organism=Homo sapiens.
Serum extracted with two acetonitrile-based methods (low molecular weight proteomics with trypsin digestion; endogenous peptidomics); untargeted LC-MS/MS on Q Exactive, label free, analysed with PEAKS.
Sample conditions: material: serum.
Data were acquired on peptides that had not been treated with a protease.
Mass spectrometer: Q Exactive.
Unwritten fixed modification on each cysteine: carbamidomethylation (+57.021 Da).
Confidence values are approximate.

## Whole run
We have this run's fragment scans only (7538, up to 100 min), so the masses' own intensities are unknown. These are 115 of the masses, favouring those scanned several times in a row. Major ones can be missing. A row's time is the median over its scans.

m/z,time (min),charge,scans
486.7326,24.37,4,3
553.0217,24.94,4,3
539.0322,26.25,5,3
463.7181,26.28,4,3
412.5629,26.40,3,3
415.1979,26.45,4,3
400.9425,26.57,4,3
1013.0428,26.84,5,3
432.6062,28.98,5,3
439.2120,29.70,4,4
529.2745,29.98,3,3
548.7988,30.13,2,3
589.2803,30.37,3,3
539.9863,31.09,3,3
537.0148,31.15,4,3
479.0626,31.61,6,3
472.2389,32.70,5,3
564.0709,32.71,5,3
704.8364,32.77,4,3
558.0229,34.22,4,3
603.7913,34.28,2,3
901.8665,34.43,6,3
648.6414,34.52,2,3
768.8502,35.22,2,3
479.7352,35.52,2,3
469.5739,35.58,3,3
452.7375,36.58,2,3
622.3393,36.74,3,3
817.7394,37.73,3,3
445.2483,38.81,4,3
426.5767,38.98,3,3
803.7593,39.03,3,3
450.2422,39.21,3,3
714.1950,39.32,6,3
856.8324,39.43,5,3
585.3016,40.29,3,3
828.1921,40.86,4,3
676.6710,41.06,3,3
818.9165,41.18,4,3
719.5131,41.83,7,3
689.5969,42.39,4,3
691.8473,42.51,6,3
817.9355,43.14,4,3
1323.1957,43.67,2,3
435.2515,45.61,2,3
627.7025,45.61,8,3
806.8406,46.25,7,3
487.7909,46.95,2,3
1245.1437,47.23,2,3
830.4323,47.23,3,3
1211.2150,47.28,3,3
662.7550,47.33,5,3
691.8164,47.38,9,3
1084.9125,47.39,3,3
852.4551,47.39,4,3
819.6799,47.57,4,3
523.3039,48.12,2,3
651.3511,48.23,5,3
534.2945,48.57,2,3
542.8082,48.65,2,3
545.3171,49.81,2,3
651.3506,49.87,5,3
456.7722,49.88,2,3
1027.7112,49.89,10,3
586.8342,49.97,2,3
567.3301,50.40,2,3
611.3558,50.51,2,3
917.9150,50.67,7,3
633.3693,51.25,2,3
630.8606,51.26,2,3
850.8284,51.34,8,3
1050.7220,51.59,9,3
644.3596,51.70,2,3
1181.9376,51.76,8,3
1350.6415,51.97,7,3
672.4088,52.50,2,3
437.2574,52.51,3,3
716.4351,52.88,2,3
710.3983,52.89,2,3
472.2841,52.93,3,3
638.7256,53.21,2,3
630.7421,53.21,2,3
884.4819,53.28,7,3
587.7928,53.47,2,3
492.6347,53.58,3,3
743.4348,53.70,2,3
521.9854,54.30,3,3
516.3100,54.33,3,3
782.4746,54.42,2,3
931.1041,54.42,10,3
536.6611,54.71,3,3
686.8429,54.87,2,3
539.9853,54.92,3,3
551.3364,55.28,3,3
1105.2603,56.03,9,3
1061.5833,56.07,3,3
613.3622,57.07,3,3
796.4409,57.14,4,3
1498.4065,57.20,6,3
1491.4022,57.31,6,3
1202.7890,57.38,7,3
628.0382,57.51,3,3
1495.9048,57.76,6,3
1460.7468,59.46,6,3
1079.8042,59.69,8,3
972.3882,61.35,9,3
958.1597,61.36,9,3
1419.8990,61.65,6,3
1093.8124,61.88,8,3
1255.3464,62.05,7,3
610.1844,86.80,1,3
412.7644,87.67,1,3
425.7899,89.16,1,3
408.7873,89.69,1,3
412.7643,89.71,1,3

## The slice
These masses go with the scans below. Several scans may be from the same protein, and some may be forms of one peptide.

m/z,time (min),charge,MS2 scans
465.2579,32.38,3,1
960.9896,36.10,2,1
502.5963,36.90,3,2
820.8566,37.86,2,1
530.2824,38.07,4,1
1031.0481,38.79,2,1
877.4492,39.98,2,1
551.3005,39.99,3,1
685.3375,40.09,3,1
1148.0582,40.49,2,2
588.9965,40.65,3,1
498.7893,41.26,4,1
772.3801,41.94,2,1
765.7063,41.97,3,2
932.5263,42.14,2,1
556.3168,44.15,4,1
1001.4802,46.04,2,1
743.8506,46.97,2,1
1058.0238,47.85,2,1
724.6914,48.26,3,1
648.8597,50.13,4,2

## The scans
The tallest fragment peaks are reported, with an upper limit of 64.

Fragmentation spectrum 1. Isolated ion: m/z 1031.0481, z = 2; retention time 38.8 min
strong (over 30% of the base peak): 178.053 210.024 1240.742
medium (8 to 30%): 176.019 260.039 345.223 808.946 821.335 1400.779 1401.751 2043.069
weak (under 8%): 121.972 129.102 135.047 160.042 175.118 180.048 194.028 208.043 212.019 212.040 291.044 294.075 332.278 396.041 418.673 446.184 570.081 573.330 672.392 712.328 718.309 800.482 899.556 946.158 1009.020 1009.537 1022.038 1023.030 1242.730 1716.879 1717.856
Suggested sequence: TGTGESKCPLMVKVLDAVR 0.90
Source protein: Transthyretin (TTR, P02766)
Fragment ions:
175.118,y1
345.223,y3
573.330,y5
672.392,y6
800.482,y7
899.556,y8
1240.742,y11
1400.779,y12
446.184,b5
821.335,b8
1716.879,b16
1022.038,p-H2O²⁺

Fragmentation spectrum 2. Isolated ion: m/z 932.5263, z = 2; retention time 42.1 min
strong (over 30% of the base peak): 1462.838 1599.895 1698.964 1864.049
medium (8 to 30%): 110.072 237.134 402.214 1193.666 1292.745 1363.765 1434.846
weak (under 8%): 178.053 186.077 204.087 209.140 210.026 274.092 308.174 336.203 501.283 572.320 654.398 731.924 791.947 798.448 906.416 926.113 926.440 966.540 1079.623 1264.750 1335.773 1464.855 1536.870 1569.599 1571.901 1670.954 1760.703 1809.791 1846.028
Suggested sequence: VLDAVRGSPAINVAVHVF 0.99
Source protein: Transthyretin (TTR, P02766)
Fragment ions:
402.214,y3
501.283,y4
572.320,y5
1536.870,y15
654.398,b6
798.448,b8
966.540,b10
1079.623,b11
1193.666,b12
1292.745,b13
1363.765,b14
1462.838,b15
731.924,b15²⁺
1599.895,b16
1698.964,b17
791.947,b16-NH3²⁺
1335.773,a14
1434.846,a15
1571.901,a16
1864.049,p
209.140,internal-VH-CO
237.134,internal-VH
308.174,internal-AVH
336.203,internal-VHV
110.072,H immonium

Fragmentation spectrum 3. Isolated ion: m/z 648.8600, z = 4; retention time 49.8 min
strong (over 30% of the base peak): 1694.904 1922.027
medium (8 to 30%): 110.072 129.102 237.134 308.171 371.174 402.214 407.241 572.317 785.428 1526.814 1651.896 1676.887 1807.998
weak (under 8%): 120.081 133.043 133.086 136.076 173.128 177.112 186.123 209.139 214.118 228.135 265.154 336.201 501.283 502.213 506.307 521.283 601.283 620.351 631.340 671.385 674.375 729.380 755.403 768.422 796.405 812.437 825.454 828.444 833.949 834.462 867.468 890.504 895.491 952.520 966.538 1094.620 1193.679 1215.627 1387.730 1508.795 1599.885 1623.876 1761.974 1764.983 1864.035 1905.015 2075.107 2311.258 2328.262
Against scan 2, this peptide measures about 728.37 Da heavier. Recurring here: scan 2's y3, y4 and y5. Moved by the same mass: scan 2's b8 to 1526.814 (b14 here), b10 to 1694.904 (b16 here), b11 to 1807.998 (b17 here), b12 to 1922.027 (b18 here), b16 to 2328.262 (b22 here).
Suggested sequence: CPLMVKVLDAVRGSPAINVAVHVF 0.99
Source protein: Transthyretin (TTR, P02766)
Fragment ions:
265.154,y2
402.214,y3
501.283,y4
572.317,y5
671.385,y6
785.428,y7
1651.896,y16
1764.983,y17
1864.035,y18
371.174,b3
502.213,b4
601.283,b5
729.380,b6
828.444,b7
1526.814,b14
1623.876,b15
812.437,b15²⁺
1694.904,b16
1807.998,b17
1922.027,b18
674.375,b19³⁺
2328.262,b22
952.520,y9-NH3
1508.795,b14-H2O
755.403,b14-NH3²⁺
1676.887,b16-H2O
895.491,b17-H2O²⁺
1905.015,b18-NH3
2075.107,b20-NH3
2311.258,b22-NH3
133.043,a1
186.123,internal-NV-CO
209.139,internal-VH-CO
214.118,internal-NV
228.135,internal-IN
237.134,internal-VH
308.171,internal-AVH
336.201,internal-VHV
407.241,internal-VAVH
110.072,H immonium
120.081,F immonium

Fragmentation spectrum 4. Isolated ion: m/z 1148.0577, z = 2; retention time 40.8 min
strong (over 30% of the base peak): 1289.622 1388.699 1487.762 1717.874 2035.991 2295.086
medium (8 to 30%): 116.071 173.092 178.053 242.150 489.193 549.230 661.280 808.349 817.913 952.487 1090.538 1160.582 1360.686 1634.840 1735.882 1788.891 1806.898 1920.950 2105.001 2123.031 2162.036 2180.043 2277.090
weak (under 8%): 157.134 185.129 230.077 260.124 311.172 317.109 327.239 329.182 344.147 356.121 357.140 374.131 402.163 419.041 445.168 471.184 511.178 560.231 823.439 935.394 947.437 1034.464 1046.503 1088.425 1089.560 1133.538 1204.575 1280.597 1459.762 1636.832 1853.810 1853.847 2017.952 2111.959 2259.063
Suggested sequence: ALGISPFHEHAEVVFTANDSGP 0.98
Source protein: Transthyretin (TTR, P02766)
Fragment ions:
116.071,y1
173.092,y2
260.124,y3
489.193,y5
560.231,y6
661.280,y7
808.349,y8
1853.847,y17
185.129,b2
242.150,b3
823.439,b8
952.487,b9
1089.560,b10
1160.582,b11
1289.622,b12
1388.699,b13
1487.762,b14
1634.840,b15
817.913,b15²⁺
1735.882,b16
1806.898,b17
1920.950,b18
2035.991,b19
2123.031,b20
2180.043,b21
357.140,y4-H2O
471.184,y5-H2O
1717.874,b16-H2O
1788.891,b17-H2O
2105.001,b20-H2O
2162.036,b21-H2O
157.134,a2
1459.762,a14
230.077,internal-ND
317.109,internal-NDS
374.131,internal-NDSG
402.163,internal-TAND

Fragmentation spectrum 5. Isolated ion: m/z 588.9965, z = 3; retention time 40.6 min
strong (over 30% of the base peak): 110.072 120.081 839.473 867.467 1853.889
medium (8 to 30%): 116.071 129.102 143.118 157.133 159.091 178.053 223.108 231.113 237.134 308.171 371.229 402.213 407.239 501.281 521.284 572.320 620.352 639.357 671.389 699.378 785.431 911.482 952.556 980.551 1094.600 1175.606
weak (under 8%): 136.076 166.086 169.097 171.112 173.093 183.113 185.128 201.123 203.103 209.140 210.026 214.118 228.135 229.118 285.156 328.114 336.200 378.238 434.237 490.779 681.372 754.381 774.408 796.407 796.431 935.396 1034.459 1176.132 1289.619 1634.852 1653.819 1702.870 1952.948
Against scan 2, this peptide measures about 99.07 Da lighter. The peaks in common include scan 2's y3, y4 and y5. Shifted by that mass: that scan's b8 to 699.378 (b7 here), b10 to 867.467 (b9 here), b11 to 980.551 (b10 here), b12 to 1094.600 (b11 here).
Suggested sequence: LDAVRGSPAINVAVHVF 0.99
Source protein: Transthyretin (TTR, P02766)
Fragment ions:
166.086,y1
402.213,y3
501.281,y4
572.320,y5
671.389,y6
336.200,y6²⁺
785.431,y7
229.118,b2
699.378,b7
796.431,b8
867.467,b9
434.237,b9²⁺
980.551,b10
490.779,b10²⁺
1094.600,b11
1634.852,y16-NH3
681.372,b7-H2O
201.123,a2
839.473,a9
952.556,a10
143.118,internal-AV-CO
157.133,internal-AI-CO
169.097,internal-PA
171.112,internal-AV
185.128,internal-AI
209.140,internal-VH-CO
214.118,internal-NV
228.135,internal-IN
237.134,internal-VH
285.156,internal-NVA
308.171,internal-AVH
407.239,internal-VAVH
110.072,H immonium
120.081,F immonium

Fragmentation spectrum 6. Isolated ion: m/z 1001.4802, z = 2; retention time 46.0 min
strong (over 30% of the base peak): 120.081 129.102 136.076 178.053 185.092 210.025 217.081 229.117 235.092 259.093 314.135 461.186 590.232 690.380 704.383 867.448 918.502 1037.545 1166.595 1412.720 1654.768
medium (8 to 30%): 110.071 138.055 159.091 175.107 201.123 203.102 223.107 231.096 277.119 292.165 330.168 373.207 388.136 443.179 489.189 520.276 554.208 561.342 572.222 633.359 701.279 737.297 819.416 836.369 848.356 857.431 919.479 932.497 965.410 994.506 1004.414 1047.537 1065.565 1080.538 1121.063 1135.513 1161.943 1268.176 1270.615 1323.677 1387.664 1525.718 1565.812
Suggested sequence: TTEEEFVEGIYKVEIDT 0.99
Source protein: Transthyretin (TTR, P02766)
Fragment ions:
235.092,y2
704.383,y6
867.448,y7
1037.545,y9
1166.595,y10
1412.720,y12
203.102,b2
461.186,b4
590.232,b5
737.297,b6
836.369,b7
965.410,b8
1135.513,b10
1525.718,b13
1654.768,b14
217.081,y2-H2O
330.168,y3-H2O
185.092,b2-H2O
314.135,b3-H2O
443.179,b4-H2O
572.222,b5-H2O
1004.414,b9-H2O
175.107,a2
201.123,internal-VE-CO
229.117,internal-VE
231.096,internal-TE
259.093,internal-EE
277.119,internal-EF
292.165,internal-YK
388.136,internal-EEE
520.276,internal-YKVE
120.081,F immonium
136.076,Y immonium

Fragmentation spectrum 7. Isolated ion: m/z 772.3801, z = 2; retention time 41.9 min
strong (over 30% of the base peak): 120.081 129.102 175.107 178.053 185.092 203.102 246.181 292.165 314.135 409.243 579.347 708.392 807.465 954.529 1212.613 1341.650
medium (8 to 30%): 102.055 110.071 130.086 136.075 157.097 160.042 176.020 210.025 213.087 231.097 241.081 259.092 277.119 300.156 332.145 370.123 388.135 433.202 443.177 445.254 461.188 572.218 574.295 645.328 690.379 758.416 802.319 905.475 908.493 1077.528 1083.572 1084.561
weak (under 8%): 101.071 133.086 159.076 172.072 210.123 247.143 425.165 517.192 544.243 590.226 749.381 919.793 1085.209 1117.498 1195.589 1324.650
Compared with scan 6, this peptide measures about 458.20 Da lighter. Shared peaks include that scan's b2, b4 and b5. Shifted by that mass: scan 6's y6 to 246.181 (y2 here), y7 to 409.243 (y3 here), y9 to 579.347 (y5 here), y10 to 708.392 (y6 here), y12 to 954.529 (y8 here).
Suggested sequence: TTEEEFVEGIYKV 0.99
Source protein: Transthyretin (TTR, P02766)
Fragment ions:
246.181,y2
409.243,y3
579.347,y5
708.392,y6
807.465,y7
954.529,y8
1083.572,y9
1212.613,y10
1341.650,y11
203.102,b2
332.145,b3
461.188,b4
590.226,b5
690.379,y6-H2O
1195.589,y10-NH3
185.092,b2-H2O
314.135,b3-H2O
443.177,b4-H2O
572.218,b5-H2O
1117.498,b10-H2O
175.107,a2
213.087,internal-TE-H2O
231.097,internal-TE
241.081,internal-EE-H2O
247.143,internal-FV
259.092,internal-EE
277.119,internal-EF
292.165,internal-YK
300.156,internal-EGI
370.123,internal-EEE-H2O
388.135,internal-EEE
102.055,E immonium
120.081,F immonium
136.075,Y immonium

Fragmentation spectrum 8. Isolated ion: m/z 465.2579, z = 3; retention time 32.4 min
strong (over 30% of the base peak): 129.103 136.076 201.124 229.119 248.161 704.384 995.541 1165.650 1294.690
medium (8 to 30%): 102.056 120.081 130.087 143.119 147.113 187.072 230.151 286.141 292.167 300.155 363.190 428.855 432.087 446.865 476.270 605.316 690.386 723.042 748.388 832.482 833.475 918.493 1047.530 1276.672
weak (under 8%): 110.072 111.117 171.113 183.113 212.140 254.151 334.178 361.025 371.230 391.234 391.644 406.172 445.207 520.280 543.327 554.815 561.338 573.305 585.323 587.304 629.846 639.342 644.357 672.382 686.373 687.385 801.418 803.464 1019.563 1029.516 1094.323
Suggested sequence: VEGIYKVEIDTK 0.90 / VEGLYKVELDTK 0.10
The I/L forms fit the peaks equally well.
Source protein: Transthyretin (TTR, P02766)
Fragment ions for the first candidate:
147.113,y1
248.161,y2
363.190,y3
476.270,y4
605.316,y5
704.384,y6
832.482,y7
995.541,y8
554.815,y9²⁺
1165.650,y10
1294.690,y11
229.119,b2
286.141,b3
690.386,b6
918.493,b8
129.103,y1-H2O
130.087,y1-NH3
230.151,y2-H2O
587.304,y5-H2O
686.373,y6-H2O
1276.672,y11-H2O
639.342,y11-NH3²⁺
672.382,b6-H2O
201.124,a2
143.119,internal-GI-CO
171.113,internal-GI
187.072,internal-EG
292.167,internal-YK
300.155,internal-EGI
334.178,internal-GIY
391.234,internal-YKV
520.280,internal-YKVE
102.056,E immonium
136.076,Y immonium

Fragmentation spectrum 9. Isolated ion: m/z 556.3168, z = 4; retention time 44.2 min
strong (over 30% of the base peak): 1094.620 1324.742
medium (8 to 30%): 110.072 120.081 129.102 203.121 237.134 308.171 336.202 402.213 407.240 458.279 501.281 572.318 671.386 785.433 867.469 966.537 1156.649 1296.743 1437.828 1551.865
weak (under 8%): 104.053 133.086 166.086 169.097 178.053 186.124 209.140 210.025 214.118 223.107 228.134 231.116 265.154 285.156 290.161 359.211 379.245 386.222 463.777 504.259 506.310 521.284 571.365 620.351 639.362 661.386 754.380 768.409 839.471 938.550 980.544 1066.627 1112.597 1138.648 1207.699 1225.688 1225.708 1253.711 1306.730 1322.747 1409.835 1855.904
Compared with scan 2, the neutral mass is about 358.20 Da heavier. The peaks in common include that scan's y3, y4 and y5. Moved by the same mass: scan 2's b8 to 1156.649 (b11 here), b10 to 1324.742 (b13 here), b11 to 1437.828 (b14 here), b12 to 1551.865 (b15 here).
Suggested sequence: MVKVLDAVRGSPAINVAVHVF 0.99
Source protein: Transthyretin (TTR, P02766)
Fragment ions:
166.086,y1
265.154,y2
402.213,y3
501.281,y4
572.318,y5
671.386,y6
785.433,y7
231.116,b2
359.211,b3
458.279,b4
571.365,b5
1156.649,b11
386.222,b11³⁺
1253.711,b12
1324.742,b13
1437.828,b14
1551.865,b15
768.409,y7-NH3
839.471,b8-NH3
1138.648,b11-H2O
1306.730,b13-H2O
203.121,a2
1225.708,a12
1296.743,a13
1409.835,a14
169.097,internal-PA
186.124,internal-NV-CO
209.140,internal-VH-CO
214.118,internal-NV
228.134,internal-IN
237.134,internal-VH
285.156,internal-NVA
308.171,internal-AVH
336.202,internal-VHV
407.240,internal-VAVH
104.053,M immonium
110.072,H immonium
120.081,F immonium

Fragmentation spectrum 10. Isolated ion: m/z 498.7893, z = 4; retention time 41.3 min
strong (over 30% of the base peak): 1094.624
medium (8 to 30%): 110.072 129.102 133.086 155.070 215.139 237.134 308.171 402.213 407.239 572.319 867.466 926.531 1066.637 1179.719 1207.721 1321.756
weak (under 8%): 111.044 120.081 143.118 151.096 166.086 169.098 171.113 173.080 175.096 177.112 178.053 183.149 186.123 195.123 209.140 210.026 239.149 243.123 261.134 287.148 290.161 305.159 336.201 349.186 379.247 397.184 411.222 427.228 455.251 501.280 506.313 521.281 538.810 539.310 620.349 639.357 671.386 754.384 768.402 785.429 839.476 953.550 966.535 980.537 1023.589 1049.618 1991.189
Relative to scan 2, this peptide measures about 128.09 Da heavier. The peaks in common include scan 2's y3, y4 and y5. Shifted by that mass: that scan's b8 to 926.531 (b9 here), b10 to 1094.624 (b11 here), b11 to 1207.721 (b12 here), b12 to 1321.756 (b13 here).
Suggested sequence: KVLDAVRGSPAINVAVHVF 0.99
Source protein: Transthyretin (TTR, P02766)
Fragment ions:
166.086,y1
402.213,y3
501.280,y4
572.319,y5
671.386,y6
785.429,y7
926.531,b9
1023.589,b10
1094.624,b11
1207.721,b12
1321.756,b13
768.402,y7-NH3
538.810,b11-H2O²⁺
539.310,b11-NH3²⁺
1066.637,a11
1179.719,a12
143.118,internal-AV-CO
169.098,internal-PA
171.113,internal-AV
209.140,internal-VH-CO
237.134,internal-VH
308.171,internal-AVH
336.201,internal-VHV
407.239,internal-VAVH
110.072,H immonium
120.081,F immonium

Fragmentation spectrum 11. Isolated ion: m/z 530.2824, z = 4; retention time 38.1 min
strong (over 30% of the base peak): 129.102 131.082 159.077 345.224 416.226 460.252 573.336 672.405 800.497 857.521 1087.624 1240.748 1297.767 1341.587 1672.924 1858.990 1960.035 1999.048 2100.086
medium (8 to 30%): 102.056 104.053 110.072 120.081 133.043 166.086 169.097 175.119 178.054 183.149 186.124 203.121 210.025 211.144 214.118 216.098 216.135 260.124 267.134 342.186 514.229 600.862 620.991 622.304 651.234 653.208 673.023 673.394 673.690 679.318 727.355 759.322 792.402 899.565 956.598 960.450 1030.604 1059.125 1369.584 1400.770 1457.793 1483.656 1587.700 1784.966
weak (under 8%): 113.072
Relative to scan 1, the neutral mass is about 57.02 Da heavier. Shifted by that mass: scan 1's y7 to 857.521 (y8 here), y11 to 1297.767 (y12 here), y12 to 1457.793 (y13 here).
Suggested sequence: TGTGESKCPLMVKVLDAVRG 0.99
Source protein: Transthyretin (TTR, P02766)
Fragment ions:
857.521,y8
956.598,y9
1087.624,y10
600.862,y11²⁺
1297.767,y12
1457.793,y13
1672.924,y15
1858.990,y17
1960.035,y18
673.023,y19³⁺
159.077,b2
260.124,b3
1999.048,y19-H2O
131.082,a2
183.149,internal-PL-CO
211.144,internal-PL
216.098,internal-GTG
216.135,internal-SK
342.186,internal-PLM
102.056,E immonium
104.053,M immonium
133.043,C(cam) immonium

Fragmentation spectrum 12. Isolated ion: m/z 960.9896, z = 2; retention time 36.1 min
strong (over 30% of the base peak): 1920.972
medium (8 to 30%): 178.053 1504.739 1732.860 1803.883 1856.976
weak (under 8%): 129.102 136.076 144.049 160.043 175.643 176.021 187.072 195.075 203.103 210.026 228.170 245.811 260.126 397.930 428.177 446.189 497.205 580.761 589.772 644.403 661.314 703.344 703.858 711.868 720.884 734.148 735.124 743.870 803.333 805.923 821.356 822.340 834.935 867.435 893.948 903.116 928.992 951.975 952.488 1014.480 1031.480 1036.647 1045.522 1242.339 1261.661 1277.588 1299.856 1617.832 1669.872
Suggested sequence: TGTGESKCPLM[+15.9949]VKVLDAV 0.99
Source protein: Transthyretin (TTR, P02766)
Fragment ions:
644.403,y6
260.126,b3
446.189,b5
661.314,b7
821.356,b8
1031.480,b10
589.772,b11²⁺
1277.588,b12
703.344,b13²⁺
1504.739,b14
1617.832,b15
1732.860,b16
1803.883,b17
1036.647,y10-CH4SO
428.177,b5-H2O
803.333,b8-H2O
580.761,b11-H2O²⁺
743.870,b14-H2O²⁺
893.948,b17-NH3²⁺
928.992,p-CH4SO²⁺
951.975,p-H2O²⁺
952.488,p-NH3²⁺
1920.972,p

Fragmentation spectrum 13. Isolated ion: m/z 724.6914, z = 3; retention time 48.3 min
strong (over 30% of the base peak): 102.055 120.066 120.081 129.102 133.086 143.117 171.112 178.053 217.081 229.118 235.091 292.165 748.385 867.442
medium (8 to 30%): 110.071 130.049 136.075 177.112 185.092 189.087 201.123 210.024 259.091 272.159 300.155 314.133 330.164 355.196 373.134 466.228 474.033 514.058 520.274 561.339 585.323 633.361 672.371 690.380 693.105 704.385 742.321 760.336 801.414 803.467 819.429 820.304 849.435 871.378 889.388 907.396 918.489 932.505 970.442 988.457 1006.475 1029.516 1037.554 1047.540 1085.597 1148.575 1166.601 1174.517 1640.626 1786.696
Relative to scan 6, the neutral mass is about 170.11 Da heavier. Shared peaks include scan 6's y2, y6, y7, y9 and y10. Moved by the same mass: scan 6's b5 to 760.336 (b7 here), b6 to 907.396 (b8 here), b7 to 1006.475 (b9 here).
Suggested sequence: GLTTEEEFVEGIYKVEIDT 0.99
Source protein: Transthyretin (TTR, P02766)
Fragment ions:
120.066,y1
235.091,y2
704.385,y6
867.442,y7
1037.554,y9
1166.601,y10
171.112,b2
272.159,b3
760.336,b7
907.396,b8
1006.475,b9
102.055,y1-H2O
217.081,y2-H2O
330.164,y3-H2O
849.435,y7-H2O
1148.575,y10-H2O
355.196,b4-H2O
742.321,b7-H2O
889.388,b8-H2O
988.457,b9-H2O
1174.517,b11-H2O
143.117,a2
201.123,internal-VE-CO
229.118,internal-VE
259.091,internal-EE
292.165,internal-YK
300.155,internal-EGI
520.274,internal-YKVE
120.081,F immonium
136.075,Y immonium

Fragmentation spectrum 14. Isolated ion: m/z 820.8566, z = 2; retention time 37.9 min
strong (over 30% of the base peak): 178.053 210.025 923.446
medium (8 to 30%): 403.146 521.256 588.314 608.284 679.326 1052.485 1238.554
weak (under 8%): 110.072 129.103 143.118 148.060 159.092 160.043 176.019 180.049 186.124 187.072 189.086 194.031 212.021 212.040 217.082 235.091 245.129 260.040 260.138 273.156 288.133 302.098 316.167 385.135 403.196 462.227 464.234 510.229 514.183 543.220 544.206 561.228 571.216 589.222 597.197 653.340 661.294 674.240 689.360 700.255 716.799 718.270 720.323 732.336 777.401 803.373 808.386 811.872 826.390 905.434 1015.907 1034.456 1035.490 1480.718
Suggested sequence: ADDTWEPFASGKTSE 0.99
Source protein: Transthyretin (TTR, P02766)
Fragment ions:
148.060,y1
235.091,y2
464.234,y4
521.256,y5
608.284,y6
679.326,y7
826.390,y8
923.446,y9
462.227,y9²⁺
1052.485,y10
1238.554,y11
187.072,b2
302.098,b3
403.146,b4
589.222,b5
718.270,b6
217.082,y2-H2O
808.386,y8-H2O
905.434,y9-H2O
385.135,b4-H2O
571.216,b5-H2O
700.255,b6-H2O
561.228,a5
186.124,internal-GK
189.086,internal-TS
245.129,internal-PF
260.138,internal-TW-CO
273.156,internal-SGK
288.133,internal-TW
316.167,internal-PFA
403.196,internal-PFAS
588.314,internal-PFASGK
159.092,W immonium

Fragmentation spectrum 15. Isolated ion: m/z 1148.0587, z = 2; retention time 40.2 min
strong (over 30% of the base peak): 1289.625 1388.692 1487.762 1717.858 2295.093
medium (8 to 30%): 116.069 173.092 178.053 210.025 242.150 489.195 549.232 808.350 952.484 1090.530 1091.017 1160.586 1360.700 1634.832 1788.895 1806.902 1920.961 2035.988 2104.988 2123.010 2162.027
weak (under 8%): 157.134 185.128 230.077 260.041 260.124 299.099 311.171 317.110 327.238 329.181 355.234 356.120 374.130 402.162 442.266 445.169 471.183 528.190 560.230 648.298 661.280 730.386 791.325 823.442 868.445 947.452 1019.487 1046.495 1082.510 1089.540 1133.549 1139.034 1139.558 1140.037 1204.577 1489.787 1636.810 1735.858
Same precursor as scan 4. Shared peaks include that scan's b20, y1, y2, y3, y5, y6, y7 and y8.
Suggested sequence: ALGISPFHEHAEVVFTANDSGP 0.99
Source protein: Transthyretin (TTR, P02766)
Fragment ions:
116.069,y1
173.092,y2
260.124,y3
489.195,y5
560.230,y6
661.280,y7
808.350,y8
185.128,b2
242.150,b3
355.234,b4
442.266,b5
823.442,b8
952.484,b9
1089.540,b10
1160.586,b11
1289.625,b12
1388.692,b13
1487.762,b14
1634.832,b15
1735.858,b16
868.445,b16²⁺
1806.902,b17
1920.961,b18
2035.988,b19
2123.010,b20
1090.530,b21²⁺
471.183,y5-H2O
791.325,y8-NH3
1717.858,b16-H2O
1788.895,b17-H2O
2104.988,b20-H2O
2162.027,b21-H2O
157.134,a2
327.238,a4
1360.700,a13
2295.093,p
230.077,internal-ND
299.099,internal-NDS-H2O
317.110,internal-NDS
374.130,internal-NDSG
402.162,internal-TAND

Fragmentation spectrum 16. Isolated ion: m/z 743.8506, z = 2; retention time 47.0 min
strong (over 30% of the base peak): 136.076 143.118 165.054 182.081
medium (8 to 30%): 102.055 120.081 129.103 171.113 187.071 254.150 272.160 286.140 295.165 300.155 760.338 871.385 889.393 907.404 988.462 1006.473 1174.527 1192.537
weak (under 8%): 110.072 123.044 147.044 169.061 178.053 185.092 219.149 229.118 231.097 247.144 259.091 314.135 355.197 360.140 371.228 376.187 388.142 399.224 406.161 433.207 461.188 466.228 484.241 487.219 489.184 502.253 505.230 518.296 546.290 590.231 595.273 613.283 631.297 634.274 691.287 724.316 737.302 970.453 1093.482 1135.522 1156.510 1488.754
Compared with scan 13, this peptide measures about 685.37 Da lighter. Recurring here: that scan's b2, b3, b7, b8 and b9. Moved by the same mass: that scan's y7 to 182.081 (y1 here).
Suggested sequence: GLTTEEEFVEGIY 0.99
Source protein: Transthyretin (TTR, P02766)
Fragment ions:
182.081,y1
295.165,y2
171.113,b2
272.160,b3
502.253,b5
631.297,b6
760.338,b7
907.404,b8
1006.473,b9
1135.522,b10
1192.537,b11
254.150,b3-H2O
355.197,b4-H2O
484.241,b5-H2O
613.283,b6-H2O
889.393,b8-H2O
988.462,b9-H2O
1174.527,b11-H2O
143.118,a2
169.061,internal-EG-H2O
187.071,internal-EG
219.149,internal-FV-CO
229.118,internal-VE
231.097,internal-TE
247.144,internal-FV
259.091,internal-EE
286.140,internal-VEG
300.155,internal-EGI
360.140,internal-TEE
376.187,internal-EFV
399.224,internal-VEGI
406.161,internal-EEF
433.207,internal-FVEG
461.188,internal-TTEE
489.184,internal-TEEE
505.230,internal-EEFV
102.055,E immonium
120.081,F immonium
136.076,Y immonium

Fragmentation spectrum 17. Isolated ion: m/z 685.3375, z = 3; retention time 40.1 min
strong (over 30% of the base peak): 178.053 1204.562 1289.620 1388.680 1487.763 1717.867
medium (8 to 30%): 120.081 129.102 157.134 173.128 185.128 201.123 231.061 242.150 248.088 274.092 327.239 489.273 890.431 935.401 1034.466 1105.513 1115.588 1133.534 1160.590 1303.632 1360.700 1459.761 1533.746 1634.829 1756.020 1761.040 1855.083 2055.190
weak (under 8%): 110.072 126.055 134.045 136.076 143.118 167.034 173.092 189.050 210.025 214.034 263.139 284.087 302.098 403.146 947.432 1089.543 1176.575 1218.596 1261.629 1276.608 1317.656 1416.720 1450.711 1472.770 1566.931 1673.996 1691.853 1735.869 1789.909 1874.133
Relative to scan 4, the neutral mass is about 241.11 Da lighter. Shared peaks include that scan's b3, b10, b11, b12, b13, b14, b15 and b16. Shifted by that mass: scan 4's y5 to 248.088 (y2 here).
Suggested sequence: ALGISPFHEHAEVVFTAND 0.99
Source protein: Transthyretin (TTR, P02766)
Fragment ions:
134.045,y1
248.088,y2
185.128,b2
242.150,b3
1089.543,b10
1160.590,b11
1289.620,b12
1388.680,b13
1487.763,b14
1634.829,b15
1735.869,b16
231.061,y2-NH3
302.098,y3-NH3
403.146,y4-NH3
947.432,y9-H2O
1717.867,b16-H2O
157.134,a2
1261.629,a12
1360.700,a13
1459.761,a14
173.092,internal-TA
173.128,internal-IS-CO
201.123,internal-IS
110.072,H immonium
120.081,F immonium

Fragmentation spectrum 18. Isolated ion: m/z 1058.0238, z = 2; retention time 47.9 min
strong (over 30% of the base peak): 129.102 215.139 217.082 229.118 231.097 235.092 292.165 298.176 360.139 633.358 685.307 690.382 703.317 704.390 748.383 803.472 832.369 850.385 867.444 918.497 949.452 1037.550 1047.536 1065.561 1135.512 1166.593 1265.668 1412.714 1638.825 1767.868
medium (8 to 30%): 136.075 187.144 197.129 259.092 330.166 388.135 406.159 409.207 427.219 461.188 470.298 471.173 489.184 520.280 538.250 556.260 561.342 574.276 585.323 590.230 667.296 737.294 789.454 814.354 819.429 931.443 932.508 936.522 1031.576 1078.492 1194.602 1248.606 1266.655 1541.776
Against scan 13, the neutral mass is about 57.02 Da lighter. Recurring here: scan 13's y2, y6, y7, y9 and y10. Shifted by that mass: that scan's b3 to 215.139 (b2 here), b7 to 703.317 (b6 here), b8 to 850.385 (b7 here), b9 to 949.452 (b8 here).
Suggested sequence: LTTEEEFVEGIYKVEIDT 0.99
Source protein: Transthyretin (TTR, P02766)
Fragment ions:
235.092,y2
704.390,y6
867.444,y7
1037.550,y9
1166.593,y10
1265.668,y11
1541.776,y13
215.139,b2
574.276,b5
703.317,b6
850.385,b7
949.452,b8
1078.492,b9
1135.512,b10
1248.606,b11
1638.825,b14
1767.868,b15
217.082,y2-H2O
330.166,y3-H2O
197.129,b2-H2O
298.176,b3-H2O
427.219,b4-H2O
556.260,b5-H2O
685.307,b6-H2O
832.369,b7-H2O
931.443,b8-H2O
187.144,a2
229.118,internal-VE
231.097,internal-TE
259.092,internal-EE
292.165,internal-YK
360.139,internal-TEE
388.135,internal-EEE
406.159,internal-EEF
461.188,internal-TTEE
470.298,internal-KVEI
489.184,internal-TEEE
520.280,internal-YKVE
136.075,Y immonium

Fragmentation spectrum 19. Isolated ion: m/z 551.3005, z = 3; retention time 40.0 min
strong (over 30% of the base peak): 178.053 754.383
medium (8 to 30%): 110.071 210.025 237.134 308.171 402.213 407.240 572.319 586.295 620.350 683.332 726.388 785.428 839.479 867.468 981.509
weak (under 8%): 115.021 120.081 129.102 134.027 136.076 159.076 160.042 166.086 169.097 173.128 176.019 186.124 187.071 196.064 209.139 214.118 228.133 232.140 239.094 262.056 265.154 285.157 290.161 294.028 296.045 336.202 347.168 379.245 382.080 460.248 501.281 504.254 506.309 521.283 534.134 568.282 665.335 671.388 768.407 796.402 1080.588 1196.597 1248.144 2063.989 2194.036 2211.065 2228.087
Relative to scan 5, this peptide measures about 113.09 Da lighter. The peaks in common include that scan's y1, y3, y4, y5, y6 and y7. Moved by the same mass: scan 5's b7 to 586.295 (b6 here), b9 to 754.383 (b8 here), b10 to 867.468 (b9 here), b11 to 981.509 (b10 here).
Suggested sequence: DAVRGSPAINVAVHVF 0.99
Source protein: Transthyretin (TTR, P02766)
Fragment ions:
166.086,y1
265.154,y2
402.213,y3
501.281,y4
572.319,y5
671.388,y6
785.428,y7
187.071,b2
586.295,b6
754.383,b8
867.468,b9
981.509,b10
1080.588,b11
768.407,y7-NH3
568.282,b6-H2O
665.335,b7-H2O
159.076,a2
726.388,a8
169.097,internal-PA
186.124,internal-NV-CO
209.139,internal-VH-CO
214.118,internal-NV
228.133,internal-IN
237.134,internal-VH
285.157,internal-NVA
308.171,internal-AVH
336.202,internal-VHV
407.240,internal-VAVH
110.071,H immonium
120.081,F immonium

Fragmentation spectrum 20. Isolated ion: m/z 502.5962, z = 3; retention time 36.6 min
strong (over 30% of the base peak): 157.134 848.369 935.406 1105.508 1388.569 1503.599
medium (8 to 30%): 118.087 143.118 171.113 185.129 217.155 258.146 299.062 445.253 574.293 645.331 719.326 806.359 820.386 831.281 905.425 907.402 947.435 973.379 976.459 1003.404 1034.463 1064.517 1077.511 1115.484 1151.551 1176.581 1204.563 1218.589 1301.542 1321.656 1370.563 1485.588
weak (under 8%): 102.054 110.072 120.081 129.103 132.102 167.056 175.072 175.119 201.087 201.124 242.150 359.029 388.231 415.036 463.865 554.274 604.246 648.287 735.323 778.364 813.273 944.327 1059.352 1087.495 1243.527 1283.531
Relative to scan 4, the neutral mass is about 789.33 Da lighter. Recurring here: that scan's b2 and b3. Moved by the same mass: scan 4's y17 to 1064.517 (y9 here).
Suggested sequence: ALGISPFHEHAEVV 0.99
Source protein: Transthyretin (TTR, P02766)
Fragment ions:
118.087,y1
217.155,y2
1064.517,y9
1151.551,y10
1321.656,y12
185.129,b2
242.150,b3
157.134,a2
258.146,internal-GIS
648.287,internal-PFHEH
719.326,internal-PFHEHA
102.054,E immonium
110.072,H immonium
120.081,F immonium

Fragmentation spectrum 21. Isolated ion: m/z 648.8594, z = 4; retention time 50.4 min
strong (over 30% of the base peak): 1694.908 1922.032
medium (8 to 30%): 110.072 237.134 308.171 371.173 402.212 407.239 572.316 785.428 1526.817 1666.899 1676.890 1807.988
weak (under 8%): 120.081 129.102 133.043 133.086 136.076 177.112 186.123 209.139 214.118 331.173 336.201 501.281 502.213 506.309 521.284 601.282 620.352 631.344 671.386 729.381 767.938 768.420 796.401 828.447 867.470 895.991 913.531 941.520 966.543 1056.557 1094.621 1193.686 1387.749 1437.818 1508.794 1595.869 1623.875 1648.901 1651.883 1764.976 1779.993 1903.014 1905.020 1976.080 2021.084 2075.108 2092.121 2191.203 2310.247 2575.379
The same precursor as scan 3. Shared peaks include scan 3's b18, y3, y4, y5, y6, y7, y16 and y17.
Suggested sequence: CPLMVKVLDAVRGSPAINVAVHVF 0.99
Source protein: Transthyretin (TTR, P02766)
Fragment ions:
402.212,y3
501.281,y4
572.316,y5
671.386,y6
336.201,y6²⁺
785.428,y7
1651.883,y16
1764.976,y17
371.173,b3
502.213,b4
601.282,b5
729.381,b6
828.447,b7
941.520,b8
1056.557,b9
1526.817,b14
1623.875,b15
1694.908,b16
1807.988,b17
1922.032,b18
2021.084,b19
2092.121,b20
2191.203,b21
1508.794,b14-H2O
1676.890,b16-H2O
895.991,b17-NH3²⁺
1905.020,b18-NH3
2075.108,b20-NH3
2310.247,b22-H2O
133.043,a1
913.531,a8
1595.869,a15
1666.899,a16
1779.993,a17
186.123,internal-NV-CO
209.139,internal-VH-CO
214.118,internal-NV
237.134,internal-VH
308.171,internal-AVH
407.239,internal-VAVH
110.072,H immonium
120.081,F immonium

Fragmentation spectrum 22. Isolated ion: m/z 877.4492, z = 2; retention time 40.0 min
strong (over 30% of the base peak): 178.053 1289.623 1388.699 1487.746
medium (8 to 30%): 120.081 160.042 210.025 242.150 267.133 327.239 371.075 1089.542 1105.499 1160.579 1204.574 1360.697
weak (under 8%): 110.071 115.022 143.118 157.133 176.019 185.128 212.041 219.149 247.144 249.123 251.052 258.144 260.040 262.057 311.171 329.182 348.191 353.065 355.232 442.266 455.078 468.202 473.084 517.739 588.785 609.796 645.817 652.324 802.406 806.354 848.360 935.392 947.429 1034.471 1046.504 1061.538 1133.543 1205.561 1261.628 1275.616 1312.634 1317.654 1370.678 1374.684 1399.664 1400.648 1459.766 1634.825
Compared with scan 20, this peptide measures about 248.12 Da heavier. Recurring here: scan 20's b2 and b3. Moved by the same mass: scan 20's y9 to 1312.634 (y11 here), y10 to 1399.664 (y12 here).
Suggested sequence: ALGISPFHEHAEVVFT 0.99
Source protein: Transthyretin (TTR, P02766)
Fragment ions:
267.133,y2
802.406,y7
1312.634,y11
1399.664,y12
185.128,b2
242.150,b3
355.232,b4
442.266,b5
1089.542,b10
1160.579,b11
1289.623,b12
1388.699,b13
1487.746,b14
1634.825,b15
249.123,y2-H2O
348.191,y3-H2O
1370.678,b13-H2O
157.133,a2
327.239,a4
1261.628,a12
1360.697,a13
1459.766,a14
219.149,internal-VF-CO
247.144,internal-VF
258.144,internal-GIS
110.071,H immonium
120.081,F immonium

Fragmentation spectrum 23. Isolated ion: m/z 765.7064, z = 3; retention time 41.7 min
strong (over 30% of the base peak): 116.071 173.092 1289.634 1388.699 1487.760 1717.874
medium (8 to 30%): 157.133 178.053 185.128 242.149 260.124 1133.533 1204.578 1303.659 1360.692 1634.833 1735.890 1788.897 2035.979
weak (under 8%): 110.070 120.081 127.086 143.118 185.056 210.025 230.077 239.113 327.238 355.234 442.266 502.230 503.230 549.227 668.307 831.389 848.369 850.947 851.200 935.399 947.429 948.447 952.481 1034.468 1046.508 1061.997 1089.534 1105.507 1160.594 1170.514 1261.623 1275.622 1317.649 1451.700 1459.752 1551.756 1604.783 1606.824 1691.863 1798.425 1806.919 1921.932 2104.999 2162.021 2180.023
The same neutral mass as scan 4, in a different charge state. Recurring here: that scan's b15, b16, b17, b19, b21, y1, y2 and y3.
Suggested sequence: ALGISPFHEHAEVVFTANDSGP 0.99
Source protein: Transthyretin (TTR, P02766)
Fragment ions:
116.071,y1
173.092,y2
260.124,y3
185.128,b2
242.149,b3
355.234,b4
442.266,b5
952.481,b9
1089.534,b10
1160.594,b11
1289.634,b12
1388.699,b13
1487.760,b14
1634.833,b15
1735.890,b16
1806.919,b17
2035.979,b19
1061.997,b20²⁺
2180.023,b21
1717.874,b16-H2O
1788.897,b17-H2O
2104.999,b20-H2O
2162.021,b21-H2O
157.133,a2
327.238,a4
1360.692,a13
230.077,internal-ND
110.070,H immonium
120.081,F immonium

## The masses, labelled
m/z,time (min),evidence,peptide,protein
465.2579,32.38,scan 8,VEGIYKVEIDTK,TTR
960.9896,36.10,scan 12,TGTGESKCPLM[+15.9949]VKVLDAV,TTR
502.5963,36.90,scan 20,ALGISPFHEHAEVV,TTR
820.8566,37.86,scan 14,ADDTWEPFASGKTSE,TTR
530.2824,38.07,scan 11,TGTGESKCPLMVKVLDAVRG,TTR
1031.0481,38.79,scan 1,TGTGESKCPLMVKVLDAVR,TTR
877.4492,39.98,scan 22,ALGISPFHEHAEVVFT,TTR
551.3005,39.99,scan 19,DAVRGSPAINVAVHVF,TTR
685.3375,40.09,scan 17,ALGISPFHEHAEVVFTAND,TTR
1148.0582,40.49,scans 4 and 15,ALGISPFHEHAEVVFTANDSGP,TTR
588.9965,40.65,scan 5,LDAVRGSPAINVAVHVF,TTR
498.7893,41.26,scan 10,KVLDAVRGSPAINVAVHVF,TTR
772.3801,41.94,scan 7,TTEEEFVEGIYKV,TTR
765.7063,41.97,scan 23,ALGISPFHEHAEVVFTANDSGP,TTR
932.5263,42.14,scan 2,VLDAVRGSPAINVAVHVF,TTR
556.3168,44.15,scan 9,MVKVLDAVRGSPAINVAVHVF,TTR
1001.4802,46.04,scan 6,TTEEEFVEGIYKVEIDT,TTR
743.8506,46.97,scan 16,GLTTEEEFVEGIY,TTR
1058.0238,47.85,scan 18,LTTEEEFVEGIYKVEIDT,TTR
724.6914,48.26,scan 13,GLTTEEEFVEGIYKVEIDT,TTR
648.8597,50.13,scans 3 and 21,CPLMVKVLDAVRGSPAINVAVHVF,TTR

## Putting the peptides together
- Scans 1, 2, 3, 4, 5, 6, 7, 8, 9, 10, 11, 12, 13, 14, 15, 16, 17, 18, 19, 20, 21, 22 and 23: 20 peptides of Transthyretin (TTR, P02766). These scans cover residues 23-53, 57-71, 77-96 and 101-122 of its 147 residues.